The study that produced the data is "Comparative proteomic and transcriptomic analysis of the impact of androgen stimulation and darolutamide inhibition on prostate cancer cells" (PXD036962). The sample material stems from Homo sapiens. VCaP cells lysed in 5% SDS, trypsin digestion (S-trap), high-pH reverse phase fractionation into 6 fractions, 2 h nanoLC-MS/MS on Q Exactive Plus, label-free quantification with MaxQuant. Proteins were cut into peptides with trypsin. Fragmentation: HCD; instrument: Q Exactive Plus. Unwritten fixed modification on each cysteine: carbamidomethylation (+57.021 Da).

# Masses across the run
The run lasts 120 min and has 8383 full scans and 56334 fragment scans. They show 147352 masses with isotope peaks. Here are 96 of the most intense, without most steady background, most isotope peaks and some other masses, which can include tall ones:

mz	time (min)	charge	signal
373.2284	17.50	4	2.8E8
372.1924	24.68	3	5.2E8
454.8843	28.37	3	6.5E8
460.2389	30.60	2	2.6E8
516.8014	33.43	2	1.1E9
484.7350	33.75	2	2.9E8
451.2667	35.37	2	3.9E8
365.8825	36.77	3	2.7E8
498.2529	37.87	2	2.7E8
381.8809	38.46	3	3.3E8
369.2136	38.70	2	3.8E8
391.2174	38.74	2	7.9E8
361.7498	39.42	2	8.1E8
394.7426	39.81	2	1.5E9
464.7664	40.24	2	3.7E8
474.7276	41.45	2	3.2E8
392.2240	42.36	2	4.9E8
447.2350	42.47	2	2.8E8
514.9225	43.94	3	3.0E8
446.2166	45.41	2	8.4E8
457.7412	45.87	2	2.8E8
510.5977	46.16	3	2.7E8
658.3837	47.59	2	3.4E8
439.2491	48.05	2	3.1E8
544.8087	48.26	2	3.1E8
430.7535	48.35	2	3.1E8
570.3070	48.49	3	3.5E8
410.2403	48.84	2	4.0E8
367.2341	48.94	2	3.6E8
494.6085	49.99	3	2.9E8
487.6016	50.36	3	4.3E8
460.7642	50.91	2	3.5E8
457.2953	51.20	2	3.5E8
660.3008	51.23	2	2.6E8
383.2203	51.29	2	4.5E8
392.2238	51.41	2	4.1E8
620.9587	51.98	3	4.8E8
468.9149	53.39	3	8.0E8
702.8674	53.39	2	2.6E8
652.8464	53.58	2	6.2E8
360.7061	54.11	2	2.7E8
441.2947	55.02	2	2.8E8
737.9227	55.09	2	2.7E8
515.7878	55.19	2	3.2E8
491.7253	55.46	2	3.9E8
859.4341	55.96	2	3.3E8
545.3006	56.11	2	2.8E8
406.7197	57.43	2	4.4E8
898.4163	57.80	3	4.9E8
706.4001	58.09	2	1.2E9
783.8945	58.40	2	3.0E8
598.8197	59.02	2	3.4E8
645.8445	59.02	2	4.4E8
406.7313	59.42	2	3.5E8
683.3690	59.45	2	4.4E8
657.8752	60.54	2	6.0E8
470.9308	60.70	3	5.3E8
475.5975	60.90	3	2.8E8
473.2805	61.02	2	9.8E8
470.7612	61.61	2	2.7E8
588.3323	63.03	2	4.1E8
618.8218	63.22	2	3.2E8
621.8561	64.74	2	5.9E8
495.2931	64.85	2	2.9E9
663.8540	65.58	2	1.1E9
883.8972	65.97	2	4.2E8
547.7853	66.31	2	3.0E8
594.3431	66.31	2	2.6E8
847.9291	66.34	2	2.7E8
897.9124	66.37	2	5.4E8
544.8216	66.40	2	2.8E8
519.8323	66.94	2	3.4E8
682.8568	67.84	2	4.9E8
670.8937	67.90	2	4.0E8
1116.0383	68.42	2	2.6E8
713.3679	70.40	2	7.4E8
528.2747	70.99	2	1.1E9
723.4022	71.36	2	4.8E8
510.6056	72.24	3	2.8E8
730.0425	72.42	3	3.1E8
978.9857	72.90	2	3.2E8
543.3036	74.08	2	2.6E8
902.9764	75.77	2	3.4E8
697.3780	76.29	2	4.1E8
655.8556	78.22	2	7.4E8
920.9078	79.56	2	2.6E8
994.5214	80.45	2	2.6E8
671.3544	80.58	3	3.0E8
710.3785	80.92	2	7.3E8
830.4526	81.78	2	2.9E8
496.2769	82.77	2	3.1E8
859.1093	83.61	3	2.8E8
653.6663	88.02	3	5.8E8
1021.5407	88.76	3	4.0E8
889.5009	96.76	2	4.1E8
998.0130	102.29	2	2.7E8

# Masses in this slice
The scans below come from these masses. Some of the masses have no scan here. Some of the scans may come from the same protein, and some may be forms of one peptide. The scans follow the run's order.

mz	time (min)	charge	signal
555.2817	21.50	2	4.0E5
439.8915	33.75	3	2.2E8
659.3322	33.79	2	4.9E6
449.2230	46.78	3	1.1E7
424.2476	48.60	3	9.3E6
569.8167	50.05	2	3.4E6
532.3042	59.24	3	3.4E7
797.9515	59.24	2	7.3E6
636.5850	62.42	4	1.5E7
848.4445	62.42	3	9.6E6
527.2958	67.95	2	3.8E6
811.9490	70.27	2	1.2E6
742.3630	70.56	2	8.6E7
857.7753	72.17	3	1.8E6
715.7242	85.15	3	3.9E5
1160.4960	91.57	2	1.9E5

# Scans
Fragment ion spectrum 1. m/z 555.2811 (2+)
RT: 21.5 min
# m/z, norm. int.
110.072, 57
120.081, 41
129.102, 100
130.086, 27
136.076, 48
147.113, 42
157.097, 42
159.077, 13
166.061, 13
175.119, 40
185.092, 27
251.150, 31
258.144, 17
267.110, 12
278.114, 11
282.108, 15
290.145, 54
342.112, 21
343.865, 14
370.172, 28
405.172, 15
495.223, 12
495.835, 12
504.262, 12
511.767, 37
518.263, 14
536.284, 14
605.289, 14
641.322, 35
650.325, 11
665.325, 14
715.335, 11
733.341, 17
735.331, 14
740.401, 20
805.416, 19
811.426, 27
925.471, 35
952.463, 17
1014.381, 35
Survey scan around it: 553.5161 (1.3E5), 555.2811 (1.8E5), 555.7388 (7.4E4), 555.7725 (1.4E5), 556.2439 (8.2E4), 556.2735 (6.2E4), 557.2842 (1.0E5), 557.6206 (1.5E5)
Assigned peaks:
  147.11 y1 +K
  504.26 y4 +EVE
  641.32 y5 +H
  740.40 y6 +V
  811.43 y7 +A
  925.47 y8 +N
  511.77 y9++ +P
  185.09 b2 +SP
  370.17 b4 +NA
  735.33 b7 +VHE
  129.10 y1-H2O
  130.09 y1-NH3
  258.14 y2-H2O
  282.11 b3-NH3
  157.10 a2
  267.11 int(HE)
  110.07 imm. H
Peptide call: SPNAVHEVEK (prob. 99%)
Source protein: ATP-dependent (S)-NAD(P)H-hydrate dehydratase (NAXD, Q8IW45)

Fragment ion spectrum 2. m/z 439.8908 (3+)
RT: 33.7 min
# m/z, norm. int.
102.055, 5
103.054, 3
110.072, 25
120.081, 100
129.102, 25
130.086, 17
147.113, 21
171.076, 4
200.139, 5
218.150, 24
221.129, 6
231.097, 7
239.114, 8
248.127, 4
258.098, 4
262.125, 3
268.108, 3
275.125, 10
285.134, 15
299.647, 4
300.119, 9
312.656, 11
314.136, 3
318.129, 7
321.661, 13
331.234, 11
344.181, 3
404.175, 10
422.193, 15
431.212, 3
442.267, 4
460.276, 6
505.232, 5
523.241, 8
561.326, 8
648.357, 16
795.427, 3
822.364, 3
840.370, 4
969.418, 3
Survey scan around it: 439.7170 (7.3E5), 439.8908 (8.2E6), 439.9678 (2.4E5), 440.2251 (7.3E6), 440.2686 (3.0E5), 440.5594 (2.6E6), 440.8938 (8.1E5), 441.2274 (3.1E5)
Assigned peaks:
  147.11 y1 +K
  218.15 y2 +A
  331.23 y3 +I
  460.28 y4 +E
  561.33 y5 +T
  648.36 y6 +S
  795.43 y7 +F
  285.13 b2 +FH
  422.19 b3 +H
  523.24 b4 +T
  262.13 b4++
  129.10 y1-H2O
  130.09 y1-NH3
  200.14 y2-H2O
  442.27 y4-H2O
  505.23 b4-H2O
  840.37 b7-H2O
  969.42 b8-H2O
  231.10 int(TE)
  239.11 int(HT)
  275.13 int(HH)
  300.12 int(STE-H2O)
  318.13 int(STE)
  344.18 int(TEI)
  431.21 int(STEI)
  102.06 imm. E
  110.07 imm. H
  120.08 imm. F
Peptide call: FHHTFSTEIAK (prob. 99%)
Source protein: Protein disulfide-isomerase A4 (PDIA4, P13667)

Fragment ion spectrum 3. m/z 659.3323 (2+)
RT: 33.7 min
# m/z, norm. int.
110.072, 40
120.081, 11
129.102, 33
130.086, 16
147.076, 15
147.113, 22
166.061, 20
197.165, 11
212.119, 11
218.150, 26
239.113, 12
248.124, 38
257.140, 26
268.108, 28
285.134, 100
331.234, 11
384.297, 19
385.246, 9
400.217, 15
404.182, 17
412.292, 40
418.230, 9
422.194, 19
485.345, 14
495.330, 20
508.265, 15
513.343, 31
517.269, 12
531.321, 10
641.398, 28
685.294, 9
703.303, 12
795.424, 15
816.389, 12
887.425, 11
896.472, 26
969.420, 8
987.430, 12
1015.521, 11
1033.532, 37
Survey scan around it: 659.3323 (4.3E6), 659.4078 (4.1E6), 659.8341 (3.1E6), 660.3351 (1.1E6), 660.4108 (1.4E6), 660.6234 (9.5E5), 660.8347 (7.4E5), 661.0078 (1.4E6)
The same neutral mass as scan 2, in a different charge state and at about the same time. Shared peaks include scan 2's b2, b3, y1, y2, y3 and y7.
Assigned peaks:
  147.11 y1 +K
  218.15 y2 +A
  331.23 y3 +I
  795.42 y7
  896.47 y8 +T
  1033.53 y9 +H
  517.27 y9++
  285.13 b2 +FH
  422.19 b3 +H
  987.43 b8
  129.10 y1-H2O
  130.09 y1-NH3
  1015.52 y9-H2O
  508.27 y9-H2O++
  404.18 b3-H2O
  969.42 b8-H2O
  257.14 a2
  239.11 int(HT)
  110.07 imm. H
  120.08 imm. F
Peptide call: FHHTFSTEIAK (prob. 99%)
Source protein: Protein disulfide-isomerase A4 (PDIA4, P13667)

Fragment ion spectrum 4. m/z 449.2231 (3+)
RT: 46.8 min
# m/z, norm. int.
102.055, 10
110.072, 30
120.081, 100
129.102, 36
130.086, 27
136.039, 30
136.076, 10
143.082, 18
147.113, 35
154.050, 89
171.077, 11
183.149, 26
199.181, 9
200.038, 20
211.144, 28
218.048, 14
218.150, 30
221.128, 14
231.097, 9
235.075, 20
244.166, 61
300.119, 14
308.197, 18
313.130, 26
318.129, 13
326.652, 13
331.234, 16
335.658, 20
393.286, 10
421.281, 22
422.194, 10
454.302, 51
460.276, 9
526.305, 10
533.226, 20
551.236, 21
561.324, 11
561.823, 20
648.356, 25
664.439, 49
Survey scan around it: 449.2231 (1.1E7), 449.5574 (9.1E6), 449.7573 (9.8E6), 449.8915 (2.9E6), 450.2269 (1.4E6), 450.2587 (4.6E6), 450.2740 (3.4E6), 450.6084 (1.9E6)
Against scan 2, this peptide measures about 28.00 Da heavier. Recurring here: scan 2's y1, y2, y3, y4, y5 and y6. Shifted by that mass: that scan's b2 to 313.13, b4 to 551.24.
Assigned peaks:
  147.11 y1 +K
  218.15 y2 +A
  331.23 y3 +I
  460.28 y4 +E
  561.32 y5 +T
  648.36 y6 +S
  313.13 b2 +(fo)-FH
  551.24 b4 +HT
  129.10 y1-H2O
  130.09 y1-NH3
  533.23 b4-H2O
  422.19 a3
  300.12 int(STE-H2O)
  318.13 int(STE)
  102.06 imm. E
  110.07 imm. H
  120.08 imm. F
Peptide call: (fo)-FHHTFSTEIAK (prob. 80%); or FHHT(fo)FSTEIAK (prob. 10%)
These differ only in where the modification sits.
Source protein: Protein disulfide-isomerase A4 (PDIA4, P13667)

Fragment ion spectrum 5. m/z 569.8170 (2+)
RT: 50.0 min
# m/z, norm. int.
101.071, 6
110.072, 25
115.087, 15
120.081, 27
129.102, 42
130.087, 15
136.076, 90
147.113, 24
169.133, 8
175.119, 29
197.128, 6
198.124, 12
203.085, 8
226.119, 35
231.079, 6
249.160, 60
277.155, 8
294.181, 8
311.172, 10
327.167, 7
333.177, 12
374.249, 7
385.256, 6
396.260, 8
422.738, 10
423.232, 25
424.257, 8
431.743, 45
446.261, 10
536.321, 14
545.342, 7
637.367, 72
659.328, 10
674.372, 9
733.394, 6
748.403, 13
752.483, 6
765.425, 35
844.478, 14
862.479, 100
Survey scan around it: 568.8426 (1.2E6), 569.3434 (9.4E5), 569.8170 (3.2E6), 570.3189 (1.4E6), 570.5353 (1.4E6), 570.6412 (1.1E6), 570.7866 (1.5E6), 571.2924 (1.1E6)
Assigned peaks:
  175.12 y1 +R
  536.32 y4 +YVV
  637.37 y5 +T
  765.43 y6 +Q
  862.48 y7 +P
  431.74 y7++
  277.16 b2 +YL
  748.40 y6-NH3
  422.74 y7-H2O++
  423.23 y7-NH3++
  249.16 a2
  198.12 int(PQ-CO)
  226.12 int(PQ)
  327.17 int(PQT)
  101.07 imm. Q
  136.08 imm. Y
Peptide call: YLPQTYVVR (prob. 99%)
Source protein: Integral membrane protein 2A (ITM2A, O43736)
Likely interfering peptide: M(ox)M(ox)GLEVLGEK [z=2] - y1 147.11, y3 333.18, y4 446.26, y6 674.37, y8 844.48

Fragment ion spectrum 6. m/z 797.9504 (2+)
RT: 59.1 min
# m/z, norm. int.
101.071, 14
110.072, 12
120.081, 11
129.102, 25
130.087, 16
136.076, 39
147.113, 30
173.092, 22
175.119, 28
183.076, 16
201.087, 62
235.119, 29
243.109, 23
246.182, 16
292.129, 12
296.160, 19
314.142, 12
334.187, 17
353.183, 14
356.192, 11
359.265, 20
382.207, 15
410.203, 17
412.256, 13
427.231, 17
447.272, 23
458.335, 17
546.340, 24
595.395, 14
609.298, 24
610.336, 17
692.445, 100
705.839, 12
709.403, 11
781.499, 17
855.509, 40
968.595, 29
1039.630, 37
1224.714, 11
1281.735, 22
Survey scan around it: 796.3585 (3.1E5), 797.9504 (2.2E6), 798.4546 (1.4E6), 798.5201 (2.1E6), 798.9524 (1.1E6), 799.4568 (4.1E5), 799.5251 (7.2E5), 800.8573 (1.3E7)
Assigned peaks:
  147.11 y1 +K
  246.18 y2 +V
  359.27 y3 +L
  458.34 y4 +V
  595.40 y5 +H
  692.45 y6 +P
  855.51 y7 +Y
  968.60 y8 +L
  1039.63 y9 +A
  1224.71 y11 +GQ
  1281.74 y12 +G
  201.09 b2 +EA
  129.10 y1-H2O
  130.09 y1-NH3
  183.08 b2-H2O
  296.16 b3-H2O
  353.18 b4-H2O
  410.20 b5-H2O
  609.30 b7-H2O
  173.09 a2
  235.12 int(PH)
  243.11 int(GGQ)
  334.19 int(PHV)
  356.19 int(LGGQ)
  447.27 int(PHVL)
  546.34 int(PHVLV)
  101.07 imm. Q
  110.07 imm. H
  136.08 imm. Y
Peptide call: EALGGQALYPHVLVK (prob. 99%)
Source protein: Heterogeneous nuclear ribonucleoprotein U-like protein 1 (HNRNPUL1, Q9BUJ2)

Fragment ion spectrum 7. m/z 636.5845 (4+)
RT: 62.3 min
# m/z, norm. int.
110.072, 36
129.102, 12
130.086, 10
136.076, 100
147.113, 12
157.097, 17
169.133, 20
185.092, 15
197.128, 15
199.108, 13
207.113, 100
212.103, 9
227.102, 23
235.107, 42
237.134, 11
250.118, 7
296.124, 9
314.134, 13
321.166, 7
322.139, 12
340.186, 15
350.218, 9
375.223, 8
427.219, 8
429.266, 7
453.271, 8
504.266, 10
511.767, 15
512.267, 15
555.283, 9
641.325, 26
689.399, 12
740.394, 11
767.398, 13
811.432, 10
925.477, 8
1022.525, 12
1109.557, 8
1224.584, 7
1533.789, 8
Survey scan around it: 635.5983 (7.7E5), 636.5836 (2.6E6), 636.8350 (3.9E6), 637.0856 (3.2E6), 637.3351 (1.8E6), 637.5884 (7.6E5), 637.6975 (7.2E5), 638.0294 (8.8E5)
Against scan 1, the neutral mass is about 1433.76 Da heavier. Shared peaks include scan 1's y1, y4, y5, y6, y7, y8 and y9++.
Assigned peaks:
  147.11 y1 +K
  375.22 y3 +VE
  504.27 y4 +E
  641.33 y5 +H
  321.17 y5++
  740.39 y6 +V
  811.43 y7 +A
  925.48 y8 +N
  1022.53 y9 +P
  511.77 y9++
  1109.56 y10 +S
  555.28 y10++
  1224.58 y11 +D
  1533.79 y14 +PVL
  767.40 y14++
  235.11 b2 +AY
  322.14 b3 +S
  129.10 y1-H2O
  130.09 y1-NH3
  207.11 a2
  157.10 int(SP-CO)
  169.13 int(PV-CO)
  185.09 int(SP)
  197.13 int(PV)
  199.11 int(PE-CO)
  212.10 int(PN)
  227.10 int(PE)
  237.13 int(VH)
  296.12 int(SPE-H2O)
  314.13 int(SPE)
  340.19 int(PEL)
  350.22 int(IVH)
  427.22 int(SPEL)
  453.27 int(PELI)
  689.40 int(PELIVH)
  110.07 imm. H
  136.08 imm. Y
  512.27 y9++ isotope
Peptide call: AYSPELIVHPVLDSPNAVHEVEK (prob. 99%)
Source protein: ATP-dependent (S)-NAD(P)H-hydrate dehydratase (NAXD, Q8IW45)

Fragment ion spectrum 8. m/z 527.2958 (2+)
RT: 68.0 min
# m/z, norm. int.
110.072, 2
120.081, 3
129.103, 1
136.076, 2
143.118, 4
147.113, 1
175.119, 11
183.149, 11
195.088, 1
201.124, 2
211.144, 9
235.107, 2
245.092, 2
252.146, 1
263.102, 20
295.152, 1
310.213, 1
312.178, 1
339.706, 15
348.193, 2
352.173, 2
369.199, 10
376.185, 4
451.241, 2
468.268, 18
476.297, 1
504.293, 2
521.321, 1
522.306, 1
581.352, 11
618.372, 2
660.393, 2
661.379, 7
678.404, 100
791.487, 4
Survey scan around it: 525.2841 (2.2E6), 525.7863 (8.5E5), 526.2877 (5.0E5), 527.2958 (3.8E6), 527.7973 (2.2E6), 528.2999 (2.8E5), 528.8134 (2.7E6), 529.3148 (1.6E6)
Assigned peaks:
  175.12 y1 +R
  312.18 y2 +H
  369.20 y3 +G
  468.27 y4 +V
  581.35 y5 +L
  678.40 y6 +P
  339.71 y6++
  791.49 y7 +L
  263.10 b2 +(fo)-YA
  376.19 b3 +L
  295.15 y2-NH3
  352.17 y3-NH3
  451.24 y4-NH3
  661.38 y6-NH3
  245.09 b2-H2O
  235.11 a2
  348.19 a3
  183.15 int(LP-CO)
  195.09 int(GH)
  211.14 int(LP)
  310.21 int(PLV)
  504.29 int(PLVGH)
  110.07 imm. H
  136.08 imm. Y
Peptide call: (fo)-YALPLVGHR (prob. 90%)
Source protein: Protein disulfide-isomerase A4 (PDIA4, P13667)

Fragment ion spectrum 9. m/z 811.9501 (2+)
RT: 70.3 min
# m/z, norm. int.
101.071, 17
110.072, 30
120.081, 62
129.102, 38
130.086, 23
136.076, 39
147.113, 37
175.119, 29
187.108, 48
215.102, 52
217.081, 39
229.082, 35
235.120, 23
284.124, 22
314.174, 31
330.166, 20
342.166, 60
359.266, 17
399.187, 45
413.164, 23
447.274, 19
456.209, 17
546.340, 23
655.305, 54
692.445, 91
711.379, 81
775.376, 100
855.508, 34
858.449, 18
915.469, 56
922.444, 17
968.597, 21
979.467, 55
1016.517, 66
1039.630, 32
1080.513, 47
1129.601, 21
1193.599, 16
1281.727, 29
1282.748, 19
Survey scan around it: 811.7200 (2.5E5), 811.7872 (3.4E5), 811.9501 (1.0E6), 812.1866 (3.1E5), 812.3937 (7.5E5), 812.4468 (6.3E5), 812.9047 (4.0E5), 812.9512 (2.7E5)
Relative to scan 6, the neutral mass is about 28.00 Da heavier. The peaks in common include that scan's y1, y3, y6, y7, y8, y9 and y12. Moved by the same mass: that scan's b2 to 229.08.
Assigned peaks:
  147.11 y1 +K
  359.27 y3 +LV
  692.45 y6 +PHV
  855.51 y7 +Y
  968.60 y8 +L
  1039.63 y9 +A
  1281.73 y12 +GGQ
  229.08 b2 +(fo)-EA
  342.17 b3 +L
  399.19 b4 +G
  456.21 b5 +G
  655.31 b7 +QA
  129.10 y1-H2O
  130.09 y1-NH3
  314.17 a3
  447.27 int(PHVL)
  546.34 int(PHVLV)
  101.07 imm. Q
  110.07 imm. H
  136.08 imm. Y
Peptide call: (fo)-EALGGQALYPHVLVK (prob. 90%)
Source protein: Heterogeneous nuclear ribonucleoprotein U-like protein 1 (HNRNPUL1, Q9BUJ2)

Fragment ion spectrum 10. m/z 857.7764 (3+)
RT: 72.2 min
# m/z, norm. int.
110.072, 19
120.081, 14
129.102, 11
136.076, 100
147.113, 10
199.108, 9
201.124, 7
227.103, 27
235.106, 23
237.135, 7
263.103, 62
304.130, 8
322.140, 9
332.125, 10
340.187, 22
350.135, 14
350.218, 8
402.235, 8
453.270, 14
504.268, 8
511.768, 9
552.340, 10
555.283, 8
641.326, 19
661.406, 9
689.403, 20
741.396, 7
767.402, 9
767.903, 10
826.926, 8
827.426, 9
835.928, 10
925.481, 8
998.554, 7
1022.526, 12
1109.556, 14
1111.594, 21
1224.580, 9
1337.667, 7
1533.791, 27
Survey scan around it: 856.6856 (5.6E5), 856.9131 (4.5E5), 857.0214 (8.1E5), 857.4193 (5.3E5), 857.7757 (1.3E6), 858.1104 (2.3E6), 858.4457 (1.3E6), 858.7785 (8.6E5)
Relative to scan 7, the neutral mass is about 28.00 Da heavier. The peaks in common include that scan's y8, y9, y9++, y10, y10++, y11, y14 and y14++. Shifted by that mass: that scan's b2 to 263.10, b3 to 350.14.
Assigned peaks:
  147.11 y1 +K
  504.27 y4 +EVE
  641.33 y5 +H
  925.48 y8 +NAV
  1022.53 y9 +P
  511.77 y9++
  1109.56 y10 +S
  555.28 y10++
  1224.58 y11 +D
  1337.67 y12 +L
  1533.79 y14 +PV
  767.40 y14++
  835.93 y15++ +H
  998.55 y18++ +LIV
  1111.59 y20++ +PE
  741.40 y20+++
  263.10 b2 +(fo)-AY
  350.14 b3 +S
  129.10 y1-H2O
  826.93 y15-H2O++
  332.13 b3-H2O
  235.11 a2
  322.14 a3
  199.11 int(PE-CO)
  227.10 int(PE)
  237.14 int(VH)
  340.19 int(PEL)
  350.22 int(IVH)
  453.27 int(PELI)
  552.34 int(PELIV)
  689.40 int(PELIVH)
  110.07 imm. H
  136.08 imm. Y
  767.90 y14++ isotope
  827.43 y15-H2O++ isotope
Peptide call: (fo)-AYSPELIVHPVLDSPNAVHEVEK (prob. 75%); or AYS(fo)PELIVHPVLDSPNAVHEVEK (prob. 5%)
These differ only in where the modification sits.
Source protein: ATP-dependent (S)-NAD(P)H-hydrate dehydratase (NAXD, Q8IW45)

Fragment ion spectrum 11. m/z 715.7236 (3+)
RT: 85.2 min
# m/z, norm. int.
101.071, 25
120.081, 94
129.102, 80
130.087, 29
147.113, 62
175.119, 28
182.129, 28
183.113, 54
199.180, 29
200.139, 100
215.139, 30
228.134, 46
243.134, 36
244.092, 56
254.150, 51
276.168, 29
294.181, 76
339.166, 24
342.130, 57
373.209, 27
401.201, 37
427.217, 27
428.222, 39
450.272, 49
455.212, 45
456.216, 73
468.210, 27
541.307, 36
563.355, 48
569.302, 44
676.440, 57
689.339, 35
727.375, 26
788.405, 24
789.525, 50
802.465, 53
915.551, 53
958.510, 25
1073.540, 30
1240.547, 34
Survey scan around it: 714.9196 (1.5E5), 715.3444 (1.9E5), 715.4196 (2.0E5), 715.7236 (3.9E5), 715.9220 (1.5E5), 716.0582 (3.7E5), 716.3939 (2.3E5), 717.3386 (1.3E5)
Assigned peaks:
  147.11 y1 +K
  294.18 y2 +F
  450.27 y4 +GV
  563.36 y5 +I
  676.44 y6 +I
  789.53 y7 +I
  228.13 b2 +QV
  129.10 y1-H2O
  130.09 y1-NH3
  276.17 y2-H2O
  339.17 b3-NH3
  468.21 b4-NH3
  727.38 b6-H2O
  1240.55 b11-NH3
  101.07 a1
  200.14 a2
  120.08 imm. F
Peptide call: QVQEFLKDGD(-h2o)DVIIIGVFK (prob. 10%); or QVQEFLKD(-h2o)GDDVIIIGVFK (prob. 10%); or QVQEFLKDGDD(-h2o)VIIIGVFK (prob. 10%)
These differ only in where the modification sits.
Source protein: Protein disulfide-isomerase A4 (PDIA4, P13667), if the peptide is right

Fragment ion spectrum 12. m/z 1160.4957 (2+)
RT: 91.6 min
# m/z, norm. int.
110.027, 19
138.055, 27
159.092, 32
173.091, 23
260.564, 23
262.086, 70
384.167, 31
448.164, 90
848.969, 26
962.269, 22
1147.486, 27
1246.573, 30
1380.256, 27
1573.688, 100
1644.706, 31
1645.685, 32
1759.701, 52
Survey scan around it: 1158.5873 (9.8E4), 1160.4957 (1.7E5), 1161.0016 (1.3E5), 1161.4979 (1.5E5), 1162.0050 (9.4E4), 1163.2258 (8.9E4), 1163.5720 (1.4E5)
Assigned peaks:
  1147.49 y9
  1246.57 y10 +V
  1573.69 y13 +PDD
  1644.71 y14 +A
  262.09 b2 +M(ox)N
  448.16 b3 +W
  384.17 b3-CH4SO
  173.09 int(AT)
  159.09 imm. W
Peptide call: M(ox)NWIDAPDDVFYMATEETR (prob. 90%)
Source protein: Metastasis-associated protein MTA1 (MTA1, Q13330)

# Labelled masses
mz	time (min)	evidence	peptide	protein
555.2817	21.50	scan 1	SPNAVHEVEK	NAXD
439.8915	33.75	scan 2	FHHTFSTEIAK	PDIA4
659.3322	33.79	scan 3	FHHTFSTEIAK	PDIA4
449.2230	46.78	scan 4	(fo)-FHHTFSTEIAK (site uncertain)	PDIA4
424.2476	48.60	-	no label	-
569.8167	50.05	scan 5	YLPQTYVVR	ITM2A
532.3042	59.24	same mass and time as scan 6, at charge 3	EALGGQALYPHVLVK	HNRNPUL1
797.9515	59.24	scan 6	EALGGQALYPHVLVK	HNRNPUL1
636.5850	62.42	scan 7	AYSPELIVHPVLDSPNAVHEVEK	NAXD
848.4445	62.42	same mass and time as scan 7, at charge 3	AYSPELIVHPVLDSPNAVHEVEK	NAXD
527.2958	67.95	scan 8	(fo)-YALPLVGHR	PDIA4
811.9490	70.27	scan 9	(fo)-EALGGQALYPHVLVK	HNRNPUL1
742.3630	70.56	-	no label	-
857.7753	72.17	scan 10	(fo)-AYSPELIVHPVLDSPNAVHEVEK (site uncertain)	NAXD
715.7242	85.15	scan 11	QVQEFLKDGD(-h2o)DVIIIGVFK (only a guess)	PDIA4, if the peptide is right
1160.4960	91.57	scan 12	M(ox)NWIDAPDDVFYMATEETR	MTA1

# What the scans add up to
- Scans 1, 7 and 10: 2 peptides of ATP-dependent (S)-NAD(P)H-hydrate dehydratase (NAXD, Q8IW45). These scans cover residues 118-140 of its 347 residues.
- Scans 2, 3, 4 and 8: 2 peptides of Protein disulfide-isomerase A4 (PDIA4, P13667). These scans cover residues 336-346 and 392-400 of its 645 residues. Scan 11 may belong here too.